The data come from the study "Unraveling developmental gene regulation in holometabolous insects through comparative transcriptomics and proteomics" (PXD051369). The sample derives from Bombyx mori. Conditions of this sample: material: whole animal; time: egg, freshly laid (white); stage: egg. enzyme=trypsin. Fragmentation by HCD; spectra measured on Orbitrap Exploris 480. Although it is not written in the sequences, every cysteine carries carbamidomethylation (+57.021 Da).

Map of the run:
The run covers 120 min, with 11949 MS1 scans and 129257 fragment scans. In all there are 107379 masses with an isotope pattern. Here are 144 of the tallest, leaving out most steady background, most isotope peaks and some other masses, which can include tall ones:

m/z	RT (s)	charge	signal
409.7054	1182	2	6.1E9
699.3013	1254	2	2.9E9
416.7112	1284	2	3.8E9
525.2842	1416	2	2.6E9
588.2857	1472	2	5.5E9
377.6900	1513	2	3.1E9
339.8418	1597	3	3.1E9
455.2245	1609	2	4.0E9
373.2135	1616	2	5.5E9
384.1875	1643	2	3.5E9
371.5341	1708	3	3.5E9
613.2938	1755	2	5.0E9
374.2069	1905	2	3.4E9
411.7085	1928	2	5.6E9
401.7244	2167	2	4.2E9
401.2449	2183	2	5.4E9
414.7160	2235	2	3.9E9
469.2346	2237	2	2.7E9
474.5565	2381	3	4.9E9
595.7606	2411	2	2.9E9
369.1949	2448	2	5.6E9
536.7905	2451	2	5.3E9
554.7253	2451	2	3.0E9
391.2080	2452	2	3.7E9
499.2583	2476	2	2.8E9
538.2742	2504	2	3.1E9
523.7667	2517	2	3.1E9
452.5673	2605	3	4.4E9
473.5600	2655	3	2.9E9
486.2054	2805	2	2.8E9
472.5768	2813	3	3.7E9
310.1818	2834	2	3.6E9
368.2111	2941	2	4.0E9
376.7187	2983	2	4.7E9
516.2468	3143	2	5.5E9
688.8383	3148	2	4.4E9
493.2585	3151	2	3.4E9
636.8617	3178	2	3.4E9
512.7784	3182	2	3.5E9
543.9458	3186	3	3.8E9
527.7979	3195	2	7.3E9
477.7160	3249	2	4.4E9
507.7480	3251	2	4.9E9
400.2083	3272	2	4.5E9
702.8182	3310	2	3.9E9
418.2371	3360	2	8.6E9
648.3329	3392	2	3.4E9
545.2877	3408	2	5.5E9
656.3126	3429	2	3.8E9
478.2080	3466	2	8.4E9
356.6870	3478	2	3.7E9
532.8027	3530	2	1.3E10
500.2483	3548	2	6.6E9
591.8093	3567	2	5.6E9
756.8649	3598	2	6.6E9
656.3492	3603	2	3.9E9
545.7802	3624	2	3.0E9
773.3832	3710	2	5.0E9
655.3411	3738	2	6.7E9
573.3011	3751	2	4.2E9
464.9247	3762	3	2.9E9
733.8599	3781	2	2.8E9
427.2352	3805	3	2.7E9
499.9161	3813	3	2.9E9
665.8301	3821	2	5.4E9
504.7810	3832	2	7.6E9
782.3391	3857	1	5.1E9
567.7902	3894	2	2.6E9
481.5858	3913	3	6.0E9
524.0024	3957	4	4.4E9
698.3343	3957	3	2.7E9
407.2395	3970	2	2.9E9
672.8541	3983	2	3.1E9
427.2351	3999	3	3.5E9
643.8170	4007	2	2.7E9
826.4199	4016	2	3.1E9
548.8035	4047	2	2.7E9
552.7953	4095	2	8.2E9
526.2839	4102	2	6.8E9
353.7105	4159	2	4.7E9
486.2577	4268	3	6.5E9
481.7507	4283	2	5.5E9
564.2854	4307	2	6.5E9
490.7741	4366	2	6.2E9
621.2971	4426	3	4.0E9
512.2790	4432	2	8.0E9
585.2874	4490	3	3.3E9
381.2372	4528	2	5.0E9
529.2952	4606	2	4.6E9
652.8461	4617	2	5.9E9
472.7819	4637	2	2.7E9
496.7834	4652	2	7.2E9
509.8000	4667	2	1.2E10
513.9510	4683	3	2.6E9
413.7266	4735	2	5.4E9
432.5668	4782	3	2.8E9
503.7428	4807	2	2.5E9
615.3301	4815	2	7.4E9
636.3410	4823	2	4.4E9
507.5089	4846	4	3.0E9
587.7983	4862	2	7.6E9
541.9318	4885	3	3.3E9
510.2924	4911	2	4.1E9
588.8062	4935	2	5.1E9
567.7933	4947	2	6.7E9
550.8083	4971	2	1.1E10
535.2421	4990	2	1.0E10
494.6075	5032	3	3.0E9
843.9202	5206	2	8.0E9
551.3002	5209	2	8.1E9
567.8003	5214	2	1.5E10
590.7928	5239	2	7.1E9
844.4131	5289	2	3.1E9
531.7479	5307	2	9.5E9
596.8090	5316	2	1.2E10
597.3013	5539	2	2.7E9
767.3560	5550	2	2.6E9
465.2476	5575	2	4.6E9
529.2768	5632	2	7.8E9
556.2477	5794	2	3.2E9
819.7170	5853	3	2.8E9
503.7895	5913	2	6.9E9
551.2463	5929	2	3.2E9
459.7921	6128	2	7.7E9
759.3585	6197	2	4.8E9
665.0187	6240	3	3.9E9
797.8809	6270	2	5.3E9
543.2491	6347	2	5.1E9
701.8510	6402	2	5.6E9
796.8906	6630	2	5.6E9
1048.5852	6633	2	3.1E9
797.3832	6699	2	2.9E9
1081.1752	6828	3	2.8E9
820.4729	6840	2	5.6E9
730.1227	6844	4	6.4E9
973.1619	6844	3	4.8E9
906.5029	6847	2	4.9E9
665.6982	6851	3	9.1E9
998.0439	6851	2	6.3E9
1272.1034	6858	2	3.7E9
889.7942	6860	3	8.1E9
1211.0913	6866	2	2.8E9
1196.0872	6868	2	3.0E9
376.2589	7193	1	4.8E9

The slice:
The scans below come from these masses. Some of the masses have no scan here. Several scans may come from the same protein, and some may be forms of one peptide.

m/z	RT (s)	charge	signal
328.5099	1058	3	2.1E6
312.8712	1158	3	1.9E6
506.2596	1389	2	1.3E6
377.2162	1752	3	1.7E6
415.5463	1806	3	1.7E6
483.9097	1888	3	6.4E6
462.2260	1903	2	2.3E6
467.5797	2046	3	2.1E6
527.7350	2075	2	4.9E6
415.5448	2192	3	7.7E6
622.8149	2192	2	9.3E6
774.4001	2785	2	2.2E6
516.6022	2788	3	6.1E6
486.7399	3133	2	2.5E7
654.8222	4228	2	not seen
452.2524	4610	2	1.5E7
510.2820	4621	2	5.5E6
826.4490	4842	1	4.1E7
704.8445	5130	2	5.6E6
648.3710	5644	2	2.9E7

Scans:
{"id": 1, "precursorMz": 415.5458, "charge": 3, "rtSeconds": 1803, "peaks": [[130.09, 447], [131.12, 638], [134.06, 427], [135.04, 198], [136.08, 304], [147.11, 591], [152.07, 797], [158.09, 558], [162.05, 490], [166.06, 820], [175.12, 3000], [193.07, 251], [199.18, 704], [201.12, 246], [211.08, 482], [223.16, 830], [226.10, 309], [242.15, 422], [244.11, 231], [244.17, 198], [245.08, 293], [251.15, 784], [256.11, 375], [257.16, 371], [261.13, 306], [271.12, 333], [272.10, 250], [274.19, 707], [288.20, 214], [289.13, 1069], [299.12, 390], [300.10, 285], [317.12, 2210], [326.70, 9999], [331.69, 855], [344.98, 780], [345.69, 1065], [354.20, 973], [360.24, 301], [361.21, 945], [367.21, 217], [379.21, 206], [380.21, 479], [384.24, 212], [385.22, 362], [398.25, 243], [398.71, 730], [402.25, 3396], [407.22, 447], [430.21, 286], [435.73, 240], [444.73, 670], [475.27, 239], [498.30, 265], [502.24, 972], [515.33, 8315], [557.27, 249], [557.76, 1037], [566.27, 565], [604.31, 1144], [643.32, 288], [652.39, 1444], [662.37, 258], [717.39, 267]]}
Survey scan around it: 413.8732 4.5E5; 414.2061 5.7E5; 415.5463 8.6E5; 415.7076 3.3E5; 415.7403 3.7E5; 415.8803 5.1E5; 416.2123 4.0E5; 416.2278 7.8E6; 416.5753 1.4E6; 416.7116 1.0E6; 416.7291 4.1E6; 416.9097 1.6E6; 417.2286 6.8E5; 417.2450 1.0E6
ID: LQDEVEEARR (prob. 0.90)
Identified fragments:
175.12 y1
380.21 y6 2+
444.73 y7 2+
502.24 y8 2+
566.27 y9 2+
242.15 b2
158.09 y1-NH3
643.32 y5-NH3
435.73 y7-H2O 2+
557.27 y9-H2O 2+
557.76 y9-NH3 2+

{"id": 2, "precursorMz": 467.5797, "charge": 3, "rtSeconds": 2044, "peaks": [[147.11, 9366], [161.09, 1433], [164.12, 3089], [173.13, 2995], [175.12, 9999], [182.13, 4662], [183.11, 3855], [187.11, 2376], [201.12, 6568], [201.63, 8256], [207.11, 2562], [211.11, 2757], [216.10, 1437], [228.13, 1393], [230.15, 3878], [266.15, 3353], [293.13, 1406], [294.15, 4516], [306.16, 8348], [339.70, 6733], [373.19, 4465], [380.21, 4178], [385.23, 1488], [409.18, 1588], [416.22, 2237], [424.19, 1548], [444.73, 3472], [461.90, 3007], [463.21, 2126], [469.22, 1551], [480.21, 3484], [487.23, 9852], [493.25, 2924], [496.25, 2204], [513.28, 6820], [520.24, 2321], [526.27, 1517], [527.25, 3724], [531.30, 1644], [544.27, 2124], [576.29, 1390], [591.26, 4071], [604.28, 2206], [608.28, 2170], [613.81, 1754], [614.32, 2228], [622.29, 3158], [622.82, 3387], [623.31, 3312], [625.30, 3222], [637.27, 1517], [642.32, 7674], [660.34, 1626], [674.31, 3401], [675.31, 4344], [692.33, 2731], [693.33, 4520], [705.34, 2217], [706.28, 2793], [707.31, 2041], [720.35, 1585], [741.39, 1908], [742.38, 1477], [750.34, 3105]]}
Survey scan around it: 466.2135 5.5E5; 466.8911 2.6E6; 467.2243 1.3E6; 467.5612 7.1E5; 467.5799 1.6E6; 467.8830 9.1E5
Relative to scan 1, this peptide measures about 156.10 Da heavier. Shared peaks include that scan's y1, y6 2+ and y7 2+.
ID: RLQDEVEEARR (prob. 0.99)
Identified fragments:
175.12 y1
201.63 y3 2+
531.30 y4
266.15 y4 2+
660.34 y5
380.21 y6 2+
444.73 y7 2+
622.82 y10 2+
513.28 b4
642.32 b5
741.39 b6
613.81 b10 2+
385.23 y3-NH3
742.38 y6-NH3
493.25 y8-H2O 2+
496.25 b4-NH3
625.30 b5-NH3
527.25 b9-NH3 2+
614.32 a5
461.90 p-NH3 3+

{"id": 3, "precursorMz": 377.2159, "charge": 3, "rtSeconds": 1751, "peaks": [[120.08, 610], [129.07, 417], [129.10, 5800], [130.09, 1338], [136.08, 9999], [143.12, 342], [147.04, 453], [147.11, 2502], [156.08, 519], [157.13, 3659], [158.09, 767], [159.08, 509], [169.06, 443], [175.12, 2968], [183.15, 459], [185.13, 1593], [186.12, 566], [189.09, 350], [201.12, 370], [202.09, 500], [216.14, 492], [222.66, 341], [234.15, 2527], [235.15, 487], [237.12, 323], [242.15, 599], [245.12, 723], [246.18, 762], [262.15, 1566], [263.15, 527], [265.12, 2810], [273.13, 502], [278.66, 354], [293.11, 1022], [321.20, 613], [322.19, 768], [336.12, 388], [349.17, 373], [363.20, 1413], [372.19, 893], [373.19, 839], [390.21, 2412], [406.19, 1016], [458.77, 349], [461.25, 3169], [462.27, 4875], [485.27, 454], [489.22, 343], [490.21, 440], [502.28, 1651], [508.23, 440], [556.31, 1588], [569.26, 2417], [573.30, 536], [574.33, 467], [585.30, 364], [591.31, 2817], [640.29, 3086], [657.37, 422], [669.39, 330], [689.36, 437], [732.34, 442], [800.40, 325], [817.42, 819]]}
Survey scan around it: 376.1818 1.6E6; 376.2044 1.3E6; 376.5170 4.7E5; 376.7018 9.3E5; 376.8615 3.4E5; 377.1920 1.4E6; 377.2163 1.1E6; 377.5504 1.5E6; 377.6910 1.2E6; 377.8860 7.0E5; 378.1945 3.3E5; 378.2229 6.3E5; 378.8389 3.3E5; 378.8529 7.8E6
ID: ALKQDLAQSR (prob. 0.99)
Identified fragments:
175.12 y1
262.15 y2
390.21 y3
461.25 y4
574.33 y5
689.36 y6
817.42 y7
185.13 b2
556.31 b5
278.66 b5 2+
669.39 b6
158.09 y1-NH3
245.12 y2-NH3
373.19 y3-NH3
800.40 y7-NH3
157.13 a2
372.19 internal KQD
485.27 internal LKQD

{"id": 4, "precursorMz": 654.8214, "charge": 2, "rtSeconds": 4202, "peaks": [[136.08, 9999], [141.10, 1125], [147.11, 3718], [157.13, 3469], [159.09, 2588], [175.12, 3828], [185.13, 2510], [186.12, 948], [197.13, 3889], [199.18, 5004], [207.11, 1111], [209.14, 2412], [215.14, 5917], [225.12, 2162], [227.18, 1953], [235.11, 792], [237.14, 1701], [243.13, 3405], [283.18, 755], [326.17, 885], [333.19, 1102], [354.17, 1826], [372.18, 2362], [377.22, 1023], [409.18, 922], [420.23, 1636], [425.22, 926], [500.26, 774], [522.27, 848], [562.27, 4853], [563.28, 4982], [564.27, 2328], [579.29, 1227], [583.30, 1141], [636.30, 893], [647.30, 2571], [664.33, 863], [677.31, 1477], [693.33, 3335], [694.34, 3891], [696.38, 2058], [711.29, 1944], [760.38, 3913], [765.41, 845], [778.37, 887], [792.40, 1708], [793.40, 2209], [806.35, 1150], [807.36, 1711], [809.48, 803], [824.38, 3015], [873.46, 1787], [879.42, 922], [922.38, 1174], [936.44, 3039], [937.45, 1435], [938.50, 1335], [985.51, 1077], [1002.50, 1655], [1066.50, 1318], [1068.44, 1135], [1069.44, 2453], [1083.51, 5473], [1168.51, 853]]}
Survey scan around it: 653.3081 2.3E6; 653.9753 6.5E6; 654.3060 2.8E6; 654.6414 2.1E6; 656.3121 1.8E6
ID: ELEILM(ox)M(ox)QNR (prob. 0.99)
Identified fragments:
175.12 y1
711.29 y5
824.38 y6
937.45 y7
1066.50 y8
243.13 b2
372.18 b3
500.26 y4-CH4SO
647.30 y5-CH4SO
760.38 y6-CH4SO
807.36 y6-NH3
873.46 y7-CH4SO
1002.50 y8-CH4SO
225.12 b2-H2O
354.17 b3-H2O
215.14 a2
Probably co-isolated: HVGDLGNVVFDENHYSR (3+), giving b2 237.14, b4 409.18, y3 425.22, b5 522.27, y4 562.27, b6 579.29, b7 693.33, b8 792.40

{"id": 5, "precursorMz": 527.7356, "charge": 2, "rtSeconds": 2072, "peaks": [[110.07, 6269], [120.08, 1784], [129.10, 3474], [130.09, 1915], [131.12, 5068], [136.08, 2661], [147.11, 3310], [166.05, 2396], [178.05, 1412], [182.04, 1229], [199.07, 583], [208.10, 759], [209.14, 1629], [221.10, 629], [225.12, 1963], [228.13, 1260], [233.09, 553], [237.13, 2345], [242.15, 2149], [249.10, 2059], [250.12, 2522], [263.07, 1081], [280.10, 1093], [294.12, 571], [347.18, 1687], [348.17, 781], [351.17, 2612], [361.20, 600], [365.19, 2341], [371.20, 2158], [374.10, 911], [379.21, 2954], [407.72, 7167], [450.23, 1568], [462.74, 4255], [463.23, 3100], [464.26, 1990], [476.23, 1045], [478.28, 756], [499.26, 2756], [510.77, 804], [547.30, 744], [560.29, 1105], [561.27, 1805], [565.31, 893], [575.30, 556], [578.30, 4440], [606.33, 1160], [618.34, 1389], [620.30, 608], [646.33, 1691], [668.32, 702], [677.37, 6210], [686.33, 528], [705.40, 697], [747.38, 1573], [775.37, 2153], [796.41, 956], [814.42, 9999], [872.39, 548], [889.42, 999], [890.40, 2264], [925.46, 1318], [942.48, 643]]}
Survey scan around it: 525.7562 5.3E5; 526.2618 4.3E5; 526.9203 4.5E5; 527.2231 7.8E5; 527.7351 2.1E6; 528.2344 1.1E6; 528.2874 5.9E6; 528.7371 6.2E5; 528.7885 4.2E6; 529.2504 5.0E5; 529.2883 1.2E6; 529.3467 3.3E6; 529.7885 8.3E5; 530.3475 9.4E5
ID: RVDQFENM(ox) (prob. 0.90)
Identified fragments:
166.05 y1
280.10 y2
371.20 b3
499.26 b4
646.33 b5
775.37 b6
889.42 b7
263.07 y2-NH3
872.39 b7-NH3
618.34 a5
747.38 a6
120.08 imm(F)

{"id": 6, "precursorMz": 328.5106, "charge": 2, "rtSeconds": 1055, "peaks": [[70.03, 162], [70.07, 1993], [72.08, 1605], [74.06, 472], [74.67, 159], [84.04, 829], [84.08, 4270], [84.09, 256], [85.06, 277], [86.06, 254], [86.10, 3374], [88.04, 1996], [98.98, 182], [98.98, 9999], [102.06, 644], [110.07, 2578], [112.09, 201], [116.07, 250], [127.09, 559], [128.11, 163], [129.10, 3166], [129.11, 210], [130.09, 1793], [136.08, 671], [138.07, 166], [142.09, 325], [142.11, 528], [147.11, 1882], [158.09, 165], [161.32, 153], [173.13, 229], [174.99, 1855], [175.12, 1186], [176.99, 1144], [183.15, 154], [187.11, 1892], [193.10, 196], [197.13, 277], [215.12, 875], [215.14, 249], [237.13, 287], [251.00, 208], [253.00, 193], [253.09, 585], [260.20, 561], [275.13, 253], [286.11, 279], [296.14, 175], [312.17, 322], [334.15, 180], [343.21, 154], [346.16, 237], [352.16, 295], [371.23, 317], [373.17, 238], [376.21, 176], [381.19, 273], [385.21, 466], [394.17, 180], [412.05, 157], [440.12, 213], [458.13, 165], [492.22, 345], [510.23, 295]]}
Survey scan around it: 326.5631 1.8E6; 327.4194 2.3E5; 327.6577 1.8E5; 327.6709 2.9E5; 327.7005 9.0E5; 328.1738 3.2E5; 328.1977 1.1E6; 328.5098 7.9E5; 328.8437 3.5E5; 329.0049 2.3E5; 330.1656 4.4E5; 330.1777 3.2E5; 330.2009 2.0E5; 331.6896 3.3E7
ID: no peptide assigned

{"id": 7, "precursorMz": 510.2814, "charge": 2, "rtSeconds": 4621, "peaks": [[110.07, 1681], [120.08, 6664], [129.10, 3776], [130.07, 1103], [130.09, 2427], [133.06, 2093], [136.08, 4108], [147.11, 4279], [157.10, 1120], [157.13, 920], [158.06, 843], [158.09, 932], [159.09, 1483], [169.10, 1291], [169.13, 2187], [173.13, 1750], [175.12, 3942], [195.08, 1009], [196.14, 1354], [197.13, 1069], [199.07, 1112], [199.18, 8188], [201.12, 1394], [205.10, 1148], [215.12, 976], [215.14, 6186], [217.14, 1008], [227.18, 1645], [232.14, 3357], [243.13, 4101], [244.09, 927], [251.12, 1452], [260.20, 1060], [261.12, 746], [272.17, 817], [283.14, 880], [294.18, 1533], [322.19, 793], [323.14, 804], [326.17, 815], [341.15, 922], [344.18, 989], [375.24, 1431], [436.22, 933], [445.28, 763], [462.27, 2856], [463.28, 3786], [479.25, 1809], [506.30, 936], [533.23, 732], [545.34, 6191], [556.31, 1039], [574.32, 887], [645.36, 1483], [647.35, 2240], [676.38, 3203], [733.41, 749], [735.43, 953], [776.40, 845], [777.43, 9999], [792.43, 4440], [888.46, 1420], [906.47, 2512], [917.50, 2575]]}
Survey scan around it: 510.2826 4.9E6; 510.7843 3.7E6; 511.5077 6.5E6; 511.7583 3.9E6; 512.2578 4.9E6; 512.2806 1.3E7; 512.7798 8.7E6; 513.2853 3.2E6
ID: LETMGISIR (prob. 0.99)
Identified fragments:
175.12 y1
375.24 y3
545.34 y5
676.38 y6
777.43 y7
906.47 y8
243.13 b2
344.18 b3
158.09 y1-NH3
888.46 y8-H2O
326.17 b3-H2O
215.14 a2
Probably co-isolated: LIFAENAIK (2+), giving y1 147.11, b2 227.18, y2 260.20, y4 445.28, b5 574.32, y6 645.36, y7 792.43

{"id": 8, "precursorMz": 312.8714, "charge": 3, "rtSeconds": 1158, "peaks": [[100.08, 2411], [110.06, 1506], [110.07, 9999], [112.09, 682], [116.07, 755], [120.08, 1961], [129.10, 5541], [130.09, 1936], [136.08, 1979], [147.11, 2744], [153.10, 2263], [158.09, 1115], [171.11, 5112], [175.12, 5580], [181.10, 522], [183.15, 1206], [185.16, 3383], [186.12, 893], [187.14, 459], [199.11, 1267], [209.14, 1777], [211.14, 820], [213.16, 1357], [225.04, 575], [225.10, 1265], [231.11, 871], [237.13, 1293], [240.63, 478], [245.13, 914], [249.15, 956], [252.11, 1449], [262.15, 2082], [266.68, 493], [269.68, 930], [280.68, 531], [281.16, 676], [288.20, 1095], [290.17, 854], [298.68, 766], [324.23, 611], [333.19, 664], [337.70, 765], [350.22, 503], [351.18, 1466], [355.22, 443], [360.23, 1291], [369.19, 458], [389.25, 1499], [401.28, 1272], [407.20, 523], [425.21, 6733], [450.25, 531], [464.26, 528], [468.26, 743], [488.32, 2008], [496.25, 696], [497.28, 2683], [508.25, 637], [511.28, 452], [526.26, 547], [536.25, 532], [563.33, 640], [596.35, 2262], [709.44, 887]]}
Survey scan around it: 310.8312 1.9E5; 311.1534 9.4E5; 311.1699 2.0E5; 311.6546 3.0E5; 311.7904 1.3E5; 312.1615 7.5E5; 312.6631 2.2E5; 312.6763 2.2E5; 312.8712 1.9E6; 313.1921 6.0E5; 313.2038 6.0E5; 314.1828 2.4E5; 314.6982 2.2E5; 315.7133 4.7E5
ID: KVLVHNVK (prob. 0.99)
Identified fragments:
147.11 y1
360.23 y3
497.28 y4
249.15 y4 2+
596.35 y5
298.68 y5 2+
709.44 y6
355.22 y6 2+
129.10 y1-H2O
130.09 y1-NH3
240.63 y4-NH3 2+
290.17 y5-NH3 2+
211.14 b2-NH3
324.23 b3-NH3
280.68 b5-NH3 2+
337.70 b6-NH3 2+
350.22 internal LVH
351.18 internal VHN
450.25 internal VHNV
464.26 internal LVHN
110.07 imm(H)

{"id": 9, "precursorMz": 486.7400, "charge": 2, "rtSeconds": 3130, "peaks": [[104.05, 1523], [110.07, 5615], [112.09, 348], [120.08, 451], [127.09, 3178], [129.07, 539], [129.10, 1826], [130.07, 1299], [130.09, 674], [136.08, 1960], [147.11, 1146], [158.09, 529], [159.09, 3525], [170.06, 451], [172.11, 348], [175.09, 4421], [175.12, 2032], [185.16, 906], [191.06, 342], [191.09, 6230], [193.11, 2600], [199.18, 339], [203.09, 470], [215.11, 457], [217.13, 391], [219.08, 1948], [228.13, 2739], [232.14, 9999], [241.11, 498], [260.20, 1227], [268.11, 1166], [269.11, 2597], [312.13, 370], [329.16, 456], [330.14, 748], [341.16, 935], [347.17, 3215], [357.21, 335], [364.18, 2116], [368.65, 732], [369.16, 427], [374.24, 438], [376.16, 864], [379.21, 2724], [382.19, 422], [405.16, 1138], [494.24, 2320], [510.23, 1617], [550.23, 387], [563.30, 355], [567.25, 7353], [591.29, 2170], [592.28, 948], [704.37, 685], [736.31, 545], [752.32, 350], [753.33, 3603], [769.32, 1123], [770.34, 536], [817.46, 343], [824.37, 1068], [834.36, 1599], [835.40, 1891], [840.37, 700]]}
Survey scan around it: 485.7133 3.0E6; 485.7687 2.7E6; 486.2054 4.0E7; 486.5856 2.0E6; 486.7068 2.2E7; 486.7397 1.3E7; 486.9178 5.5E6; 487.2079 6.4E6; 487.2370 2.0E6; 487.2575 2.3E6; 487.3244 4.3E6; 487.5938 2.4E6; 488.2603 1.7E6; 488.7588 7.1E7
ID: HMLPN(deam)GFR (prob. 0.99)
Identified fragments:
175.12 y1
379.21 y3
494.24 y4
591.29 y5
704.37 y6
269.11 b2
382.19 b3
158.09 y1-NH3
364.18 b3-H2O
241.11 a2
104.05 imm(M)
110.07 imm(H)
112.09 imm(R-NH3)
120.08 imm(F)

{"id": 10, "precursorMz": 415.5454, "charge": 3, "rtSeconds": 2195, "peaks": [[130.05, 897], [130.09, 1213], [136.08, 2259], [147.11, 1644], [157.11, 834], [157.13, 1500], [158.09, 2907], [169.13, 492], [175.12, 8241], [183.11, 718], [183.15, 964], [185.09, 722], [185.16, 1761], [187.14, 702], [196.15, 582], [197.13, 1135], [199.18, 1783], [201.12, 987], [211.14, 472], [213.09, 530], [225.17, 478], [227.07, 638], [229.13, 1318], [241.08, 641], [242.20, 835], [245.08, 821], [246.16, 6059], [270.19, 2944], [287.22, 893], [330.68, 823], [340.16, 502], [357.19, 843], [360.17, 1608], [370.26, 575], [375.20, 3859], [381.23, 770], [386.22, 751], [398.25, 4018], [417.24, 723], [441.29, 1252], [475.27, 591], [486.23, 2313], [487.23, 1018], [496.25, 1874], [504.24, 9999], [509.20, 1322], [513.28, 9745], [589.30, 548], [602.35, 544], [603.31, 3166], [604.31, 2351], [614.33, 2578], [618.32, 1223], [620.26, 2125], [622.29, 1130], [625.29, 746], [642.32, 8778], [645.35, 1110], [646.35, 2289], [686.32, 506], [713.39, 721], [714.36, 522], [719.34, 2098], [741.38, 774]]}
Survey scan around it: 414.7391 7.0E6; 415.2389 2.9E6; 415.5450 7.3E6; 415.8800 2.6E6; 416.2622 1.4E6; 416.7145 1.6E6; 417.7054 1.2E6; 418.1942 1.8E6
Compared with scan 2, the neutral mass is about 156.10 Da lighter. Recurring here: that scan's b4, b5, b6 and y1. Shifted by that mass: that scan's y4 to 375.20 (y3 here), y5 to 504.24 (y4 here).
ID: RLQDEVEEAR (prob. 0.99)
Identified fragments:
175.12 y1
246.16 y2
375.20 y3
504.24 y4
603.31 y5
270.19 b2
398.25 b3
513.28 b4
642.32 b5
741.38 b6
157.11 y1-H2O
158.09 y1-NH3
229.13 y2-NH3
357.19 y3-H2O
486.23 y4-H2O
496.25 b4-NH3
625.29 b5-NH3
242.20 a2
370.26 a3
614.33 a5
713.39 a6
227.07 internal DE-H2O
245.08 internal DE

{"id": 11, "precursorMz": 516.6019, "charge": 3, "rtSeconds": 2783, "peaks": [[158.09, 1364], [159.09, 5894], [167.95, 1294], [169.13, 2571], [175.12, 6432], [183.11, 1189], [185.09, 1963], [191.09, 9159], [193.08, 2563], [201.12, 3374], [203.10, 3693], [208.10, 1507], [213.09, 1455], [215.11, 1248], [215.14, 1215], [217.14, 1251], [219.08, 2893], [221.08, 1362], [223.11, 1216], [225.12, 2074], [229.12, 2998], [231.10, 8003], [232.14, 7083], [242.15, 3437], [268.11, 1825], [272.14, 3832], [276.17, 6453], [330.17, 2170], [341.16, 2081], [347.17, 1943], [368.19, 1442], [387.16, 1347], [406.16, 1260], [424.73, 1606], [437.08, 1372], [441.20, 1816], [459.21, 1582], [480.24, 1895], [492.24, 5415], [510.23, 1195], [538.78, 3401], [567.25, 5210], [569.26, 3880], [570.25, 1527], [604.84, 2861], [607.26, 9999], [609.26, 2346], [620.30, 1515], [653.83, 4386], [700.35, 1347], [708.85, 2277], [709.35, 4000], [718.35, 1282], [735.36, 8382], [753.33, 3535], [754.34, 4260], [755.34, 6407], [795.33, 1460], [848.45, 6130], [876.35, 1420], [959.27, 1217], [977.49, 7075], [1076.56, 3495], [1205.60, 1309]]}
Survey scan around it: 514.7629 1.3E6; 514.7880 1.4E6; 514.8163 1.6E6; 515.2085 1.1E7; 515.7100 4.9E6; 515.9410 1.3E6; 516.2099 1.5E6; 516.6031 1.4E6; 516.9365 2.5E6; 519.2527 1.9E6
ID: IQTEVELKDSETR (prob. 0.99)
Identified fragments:
175.12 y1
276.17 y2
492.24 y4
607.26 y5
735.36 y6
368.19 y6 2+
848.45 y7
424.73 y7 2+
977.49 y8
1076.56 y9
538.78 y9 2+
1205.60 y10
653.83 y11 2+
242.15 b2
700.35 b6
158.09 y1-NH3
480.24 y8-H2O 2+
708.85 y12-H2O 2+
709.35 y12-NH3 2+
225.12 b2-NH3
201.12 internal EV-CO
203.10 internal TE-CO
213.09 internal TE-H2O
229.12 internal EV
231.10 internal TE
330.17 internal TEV
459.21 internal TEVE

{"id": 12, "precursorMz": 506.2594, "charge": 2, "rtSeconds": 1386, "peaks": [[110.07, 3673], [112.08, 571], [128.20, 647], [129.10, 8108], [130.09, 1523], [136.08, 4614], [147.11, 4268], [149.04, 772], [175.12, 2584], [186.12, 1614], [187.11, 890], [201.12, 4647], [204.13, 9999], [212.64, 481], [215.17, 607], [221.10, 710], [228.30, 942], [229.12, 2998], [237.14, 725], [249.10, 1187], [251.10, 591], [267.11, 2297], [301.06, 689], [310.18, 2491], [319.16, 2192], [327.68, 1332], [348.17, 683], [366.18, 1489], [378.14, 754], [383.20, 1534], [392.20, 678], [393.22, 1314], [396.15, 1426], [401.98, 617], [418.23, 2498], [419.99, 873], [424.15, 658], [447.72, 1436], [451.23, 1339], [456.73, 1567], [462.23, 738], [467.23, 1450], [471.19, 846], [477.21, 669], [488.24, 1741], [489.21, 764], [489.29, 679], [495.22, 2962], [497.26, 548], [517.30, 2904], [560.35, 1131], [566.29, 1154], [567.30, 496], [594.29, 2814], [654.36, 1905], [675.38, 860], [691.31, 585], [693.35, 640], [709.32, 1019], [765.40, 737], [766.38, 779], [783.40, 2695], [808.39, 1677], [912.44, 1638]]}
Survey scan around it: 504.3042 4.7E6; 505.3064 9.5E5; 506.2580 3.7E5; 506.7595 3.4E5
ID: VEEHVVDGK (prob. 0.99)
Identified fragments:
147.11 y1
204.13 y2
319.16 y3
418.23 y4
517.30 y5
654.36 y6
327.68 y6 2+
783.40 y7
392.20 y7 2+
912.44 y8
456.73 y8 2+
229.12 b2
495.22 b4
594.29 b5
693.35 b6
808.39 b7
129.10 y1-H2O
130.09 y1-NH3
186.12 y2-H2O
187.11 y2-NH3
766.38 y7-NH3
383.20 y7-H2O 2+
447.72 y8-H2O 2+
477.21 b4-H2O
201.12 a2
467.23 a4
566.29 a5
497.26 p-H2O 2+
237.14 internal HV
249.10 internal EH-H2O
267.11 internal EH
348.17 internal EHV-H2O
366.18 internal EHV
378.14 internal EEH-H2O
396.15 internal EEH
451.23 internal HVVD
110.07 imm(H)

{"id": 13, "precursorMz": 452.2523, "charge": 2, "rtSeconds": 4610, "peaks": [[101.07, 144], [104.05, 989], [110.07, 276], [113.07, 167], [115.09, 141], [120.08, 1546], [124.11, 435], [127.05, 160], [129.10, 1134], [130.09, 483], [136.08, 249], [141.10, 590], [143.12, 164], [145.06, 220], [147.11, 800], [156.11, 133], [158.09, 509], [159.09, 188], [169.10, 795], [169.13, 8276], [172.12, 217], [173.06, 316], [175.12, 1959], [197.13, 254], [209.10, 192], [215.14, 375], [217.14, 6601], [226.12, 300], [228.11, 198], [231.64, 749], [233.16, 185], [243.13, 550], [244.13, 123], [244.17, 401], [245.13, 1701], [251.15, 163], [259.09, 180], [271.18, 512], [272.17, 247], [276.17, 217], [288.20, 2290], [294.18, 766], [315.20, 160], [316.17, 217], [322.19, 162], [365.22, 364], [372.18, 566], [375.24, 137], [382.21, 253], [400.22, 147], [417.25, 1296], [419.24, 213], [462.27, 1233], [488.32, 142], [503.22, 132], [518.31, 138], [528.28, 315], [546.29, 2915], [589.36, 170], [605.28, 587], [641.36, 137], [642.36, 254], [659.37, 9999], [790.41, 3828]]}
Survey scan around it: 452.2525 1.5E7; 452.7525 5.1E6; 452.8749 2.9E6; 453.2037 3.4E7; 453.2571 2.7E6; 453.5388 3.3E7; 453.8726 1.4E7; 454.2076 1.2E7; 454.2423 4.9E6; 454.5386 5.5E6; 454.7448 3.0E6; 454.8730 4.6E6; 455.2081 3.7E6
ID: LMLEELR (prob. 0.99)
Identified fragments:
175.12 y1
288.20 y2
417.25 y3
546.29 y4
659.37 y5
790.41 y6
245.13 b2
158.09 y1-NH3
271.18 y2-NH3
400.22 y3-NH3
528.28 y4-H2O
641.36 y5-H2O
217.14 a2
215.14 internal LE-CO
243.13 internal LE
259.09 internal EE
372.18 internal LEE
104.05 imm(M)

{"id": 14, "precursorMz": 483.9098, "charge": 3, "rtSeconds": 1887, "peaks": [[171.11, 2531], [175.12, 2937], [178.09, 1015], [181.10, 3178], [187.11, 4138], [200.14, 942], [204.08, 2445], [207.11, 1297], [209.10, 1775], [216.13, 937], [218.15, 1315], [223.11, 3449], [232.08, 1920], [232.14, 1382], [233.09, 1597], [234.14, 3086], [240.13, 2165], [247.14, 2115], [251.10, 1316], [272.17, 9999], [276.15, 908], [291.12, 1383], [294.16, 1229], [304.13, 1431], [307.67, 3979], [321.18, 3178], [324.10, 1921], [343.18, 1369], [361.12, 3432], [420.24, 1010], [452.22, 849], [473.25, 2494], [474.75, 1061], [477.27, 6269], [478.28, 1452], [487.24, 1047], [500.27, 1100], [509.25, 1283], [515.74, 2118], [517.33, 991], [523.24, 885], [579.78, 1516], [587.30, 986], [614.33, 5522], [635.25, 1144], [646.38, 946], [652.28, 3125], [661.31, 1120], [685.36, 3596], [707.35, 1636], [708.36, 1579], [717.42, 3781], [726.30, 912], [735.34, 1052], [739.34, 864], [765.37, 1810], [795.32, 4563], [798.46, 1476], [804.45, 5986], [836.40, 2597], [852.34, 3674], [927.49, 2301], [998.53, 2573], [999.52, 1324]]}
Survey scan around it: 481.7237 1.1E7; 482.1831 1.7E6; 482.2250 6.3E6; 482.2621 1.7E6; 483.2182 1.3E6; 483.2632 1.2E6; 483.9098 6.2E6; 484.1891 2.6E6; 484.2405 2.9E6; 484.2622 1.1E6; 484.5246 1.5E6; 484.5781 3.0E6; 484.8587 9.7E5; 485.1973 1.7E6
ID: KYCAEIAHGVSSK (prob. 0.99)
Identified fragments:
234.14 y2
321.18 y3
420.24 y4
477.27 y5
614.33 y6
307.67 y6 2+
685.36 y7
343.18 y7 2+
927.49 y9
998.53 y10
579.78 y11 2+
661.31 y12 2+
523.24 b4
652.28 b5
765.37 b6
836.40 b7
487.24 b8 2+
515.74 b9 2+
216.13 y2-H2O
635.25 b5-NH3
294.16 internal HGV
361.12 internal CAE

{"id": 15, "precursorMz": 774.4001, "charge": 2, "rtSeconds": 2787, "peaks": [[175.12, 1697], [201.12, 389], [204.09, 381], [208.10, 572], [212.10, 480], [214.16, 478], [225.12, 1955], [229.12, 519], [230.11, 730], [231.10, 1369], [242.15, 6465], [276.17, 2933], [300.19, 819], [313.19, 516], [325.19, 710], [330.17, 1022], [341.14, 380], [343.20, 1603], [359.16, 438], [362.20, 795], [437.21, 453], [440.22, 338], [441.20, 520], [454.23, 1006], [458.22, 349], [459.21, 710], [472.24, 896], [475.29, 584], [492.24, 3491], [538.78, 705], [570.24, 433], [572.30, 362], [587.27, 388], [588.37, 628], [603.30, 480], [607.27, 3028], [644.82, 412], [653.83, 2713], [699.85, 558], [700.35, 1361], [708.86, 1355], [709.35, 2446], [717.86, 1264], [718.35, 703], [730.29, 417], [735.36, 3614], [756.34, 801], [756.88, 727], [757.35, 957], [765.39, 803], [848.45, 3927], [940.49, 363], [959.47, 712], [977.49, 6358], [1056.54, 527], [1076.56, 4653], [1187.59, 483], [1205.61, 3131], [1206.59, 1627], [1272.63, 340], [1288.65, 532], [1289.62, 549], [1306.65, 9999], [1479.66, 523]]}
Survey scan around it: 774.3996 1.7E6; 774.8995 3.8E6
The same neutral mass as scan 11, in a different charge state and at about the same time. The peaks in common include scan 11's y5, y6, y7, y8, y9, y9 2+, y10 and y11 2+.
ID: IQTEVELKDSETR (prob. 0.99)
Identified fragments:
175.12 y1
276.17 y2
492.24 y4
607.27 y5
735.36 y6
848.45 y7
977.49 y8
1076.56 y9
538.78 y9 2+
1205.61 y10
603.30 y10 2+
1306.65 y11
653.83 y11 2+
717.86 y12 2+
242.15 b2
343.20 b3
472.24 b4
700.35 b6
1056.54 b9
572.30 b10 2+
1272.63 b11
959.47 y8-H2O
1187.59 y10-H2O
1288.65 y11-H2O
1289.62 y11-NH3
644.82 y11-H2O 2+
708.86 y12-H2O 2+
709.35 y12-NH3 2+
225.12 b2-NH3
325.19 b3-H2O
454.23 b4-H2O
214.16 a2
765.39 p-H2O 2+
201.12 internal EV-CO
212.10 internal QT-H2O
229.12 internal EV
230.11 internal QT
231.10 internal TE
330.17 internal TEV
341.14 internal QTE-H2O
359.16 internal QTE
459.21 internal TEVE

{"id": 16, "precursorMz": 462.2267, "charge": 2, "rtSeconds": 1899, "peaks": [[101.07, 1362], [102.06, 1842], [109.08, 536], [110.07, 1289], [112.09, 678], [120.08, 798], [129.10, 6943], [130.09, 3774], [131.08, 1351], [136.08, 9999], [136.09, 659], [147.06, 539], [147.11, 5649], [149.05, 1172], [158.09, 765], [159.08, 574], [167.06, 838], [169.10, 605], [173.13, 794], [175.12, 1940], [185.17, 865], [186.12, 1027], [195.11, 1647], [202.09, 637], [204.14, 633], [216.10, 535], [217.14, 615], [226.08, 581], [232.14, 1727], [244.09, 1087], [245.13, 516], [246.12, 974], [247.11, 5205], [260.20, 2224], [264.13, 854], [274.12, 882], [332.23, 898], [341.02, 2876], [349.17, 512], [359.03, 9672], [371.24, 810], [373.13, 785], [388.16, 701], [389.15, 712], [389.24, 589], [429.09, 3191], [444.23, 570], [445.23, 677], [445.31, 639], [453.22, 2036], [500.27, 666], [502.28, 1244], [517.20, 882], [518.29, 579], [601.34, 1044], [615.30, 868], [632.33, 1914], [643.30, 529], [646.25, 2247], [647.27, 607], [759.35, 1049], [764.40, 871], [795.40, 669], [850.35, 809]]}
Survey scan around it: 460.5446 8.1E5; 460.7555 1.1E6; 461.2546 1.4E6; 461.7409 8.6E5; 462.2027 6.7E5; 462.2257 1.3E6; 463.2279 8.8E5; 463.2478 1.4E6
ID: QYNEEIK (prob. 0.99)
Identified fragments:
147.11 y1
260.20 y2
389.24 y3
518.29 y4
632.33 y5
795.40 y6
129.10 y1-H2O
130.09 y1-NH3
371.24 y3-H2O
500.27 y4-H2O
615.30 y5-NH3
274.12 b2-H2O
388.16 b3-H2O
389.15 b3-NH3
517.20 b4-H2O
646.25 b5-H2O
101.07 a1
264.13 a2
453.22 p-H2O 2+
373.13 internal NEE
102.06 imm(E)
136.08 imm(Y)

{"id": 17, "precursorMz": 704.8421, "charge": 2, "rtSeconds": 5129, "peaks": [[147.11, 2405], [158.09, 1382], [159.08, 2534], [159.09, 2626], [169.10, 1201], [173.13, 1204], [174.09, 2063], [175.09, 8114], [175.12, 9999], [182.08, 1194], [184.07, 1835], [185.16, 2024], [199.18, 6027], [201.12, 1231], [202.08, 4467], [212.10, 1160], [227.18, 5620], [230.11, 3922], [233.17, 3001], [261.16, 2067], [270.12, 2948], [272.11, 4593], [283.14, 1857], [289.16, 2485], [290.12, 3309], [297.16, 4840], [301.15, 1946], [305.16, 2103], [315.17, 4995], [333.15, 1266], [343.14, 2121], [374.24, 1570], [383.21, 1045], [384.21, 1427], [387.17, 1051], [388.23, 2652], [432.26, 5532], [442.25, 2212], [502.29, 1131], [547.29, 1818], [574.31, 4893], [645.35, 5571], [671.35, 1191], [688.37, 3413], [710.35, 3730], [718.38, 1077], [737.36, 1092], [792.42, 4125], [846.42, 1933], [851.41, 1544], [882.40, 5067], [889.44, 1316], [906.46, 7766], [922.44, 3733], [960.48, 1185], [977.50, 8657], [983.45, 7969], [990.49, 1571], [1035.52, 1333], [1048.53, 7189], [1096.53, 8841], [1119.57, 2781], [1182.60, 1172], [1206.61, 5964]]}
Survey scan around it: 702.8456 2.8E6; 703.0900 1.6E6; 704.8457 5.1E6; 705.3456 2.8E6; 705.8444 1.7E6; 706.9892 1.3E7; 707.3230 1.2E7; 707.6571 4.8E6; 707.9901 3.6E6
ID: AMSAAANFAWVNR (prob. 0.99)
Identified fragments:
175.12 y1
289.16 y2
388.23 y3
574.31 y4
645.35 y5
792.42 y6
906.46 y7
977.50 y8
1048.53 y9
1119.57 y10
1206.61 y11
290.12 b3
158.09 y1-NH3
889.44 y7-NH3
960.48 y8-NH3
272.11 b3-H2O
343.14 b4-H2O
175.09 a2
159.08 internal SA
212.10 internal SAA-H2O
230.11 internal SAA
301.15 internal SAAA
333.15 internal ANF
159.09 imm(W)

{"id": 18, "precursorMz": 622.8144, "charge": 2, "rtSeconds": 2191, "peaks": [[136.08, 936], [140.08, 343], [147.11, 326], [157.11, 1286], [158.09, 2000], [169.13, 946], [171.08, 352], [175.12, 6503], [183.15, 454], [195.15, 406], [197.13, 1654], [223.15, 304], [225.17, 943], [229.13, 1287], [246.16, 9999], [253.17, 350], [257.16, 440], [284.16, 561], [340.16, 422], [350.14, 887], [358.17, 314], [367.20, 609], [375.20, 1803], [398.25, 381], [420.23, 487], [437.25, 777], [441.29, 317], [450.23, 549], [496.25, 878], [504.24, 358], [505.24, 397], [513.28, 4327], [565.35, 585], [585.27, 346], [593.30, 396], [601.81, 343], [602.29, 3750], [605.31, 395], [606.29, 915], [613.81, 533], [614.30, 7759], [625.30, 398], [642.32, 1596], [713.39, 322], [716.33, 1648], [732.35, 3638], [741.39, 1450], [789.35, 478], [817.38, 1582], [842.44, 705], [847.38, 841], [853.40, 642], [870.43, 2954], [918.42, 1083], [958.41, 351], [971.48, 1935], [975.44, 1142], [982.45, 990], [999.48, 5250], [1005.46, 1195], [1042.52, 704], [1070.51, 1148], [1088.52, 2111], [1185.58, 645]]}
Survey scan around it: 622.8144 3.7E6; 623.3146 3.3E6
The same neutral mass as scan 10, at another charge and at about the same time. Shared peaks include that scan's b3, b4, b5, b6, y1, y2, y3 and y4.
ID: RLQDEVEEAR (prob. 0.99)
Identified fragments:
175.12 y1
246.16 y2
375.20 y3
504.24 y4
732.35 y6
847.38 y7
975.44 y8
1088.52 y9
398.25 b3
513.28 b4
642.32 b5
741.39 b6
870.43 b7
999.48 b8
1070.51 b9
157.11 y1-H2O
158.09 y1-NH3
229.13 y2-NH3
358.17 y3-NH3
958.41 y8-NH3
253.17 b2-NH3
496.25 b4-NH3
625.30 b5-NH3
853.40 b7-NH3
982.45 b8-NH3
713.39 a6
842.44 a7
971.48 a8
1042.52 a9
613.81 p-H2O 2+
614.30 p-NH3 2+

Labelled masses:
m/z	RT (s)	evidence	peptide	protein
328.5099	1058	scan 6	unassigned	-
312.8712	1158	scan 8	KVLVHNVK	RpL32
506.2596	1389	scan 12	VEEHVVDGK	RNA-splicing ligase RtcB homolog (A0A8R2AGW5)
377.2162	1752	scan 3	ALKQDLAQSR	Moesin/ezrin/radixin homolog 1 (A0A8R1WN82)
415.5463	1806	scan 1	LQDEVEEARR	Moesin/ezrin/radixin homolog 1 (A0A8R1WN82)
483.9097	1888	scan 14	KYCAEIAHGVSSK	RpL32
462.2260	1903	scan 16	QYNEEIK	RNA-splicing ligase RtcB homolog (A0A8R2AGW5)
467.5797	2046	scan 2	RLQDEVEEARR	Moesin/ezrin/radixin homolog 1 (A0A8R1WN82)
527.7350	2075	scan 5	RVDQFENM(ox)	Moesin/ezrin/radixin homolog 1 (A0A8R1WN82)
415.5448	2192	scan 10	RLQDEVEEAR	Moesin/ezrin/radixin homolog 1 (A0A8R1WN82)
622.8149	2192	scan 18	RLQDEVEEAR	Moesin/ezrin/radixin homolog 1 (A0A8R1WN82)
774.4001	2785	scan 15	IQTEVELKDSETR	Moesin/ezrin/radixin homolog 1 (A0A8R1WN82)
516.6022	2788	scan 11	IQTEVELKDSETR	Moesin/ezrin/radixin homolog 1 (A0A8R1WN82)
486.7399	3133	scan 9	HMLPN(deam)GFR	RpL32
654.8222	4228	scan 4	ELEILM(ox)M(ox)QNR	RpL32
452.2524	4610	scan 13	LMLEELR	RNA-splicing ligase RtcB homolog (A0A8R2AGW5)
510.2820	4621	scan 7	LETMGISIR	RNA-splicing ligase RtcB homolog (A0A8R2AGW5)
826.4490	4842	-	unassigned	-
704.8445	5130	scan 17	AMSAAANFAWVNR	RNA-splicing ligase RtcB homolog (A0A8R2AGW5)
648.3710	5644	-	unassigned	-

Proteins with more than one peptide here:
- Scans 1, 2, 3, 5, 10, 11, 15 and 18: 6 peptides of Moesin/ezrin/radixin homolog 1 (A0A8R1WN82). These scans cover residues 427-450, 521-530 and 567-574 of its 574 residues.
- Scans 4, 8, 9 and 14: 4 peptides of 60S ribosomal protein L32 (RpL32, Q5UAQ6). These scans cover residues 67-105 of its 134 residues.
- Scans 7, 12, 13, 16 and 17: 5 peptides of RNA-splicing ligase RtcB homolog (101739631, A0A8R2AGW5). These scans cover residues 5-11, 46-52, 310-322, 359-367 and 453-461 of its 506 residues.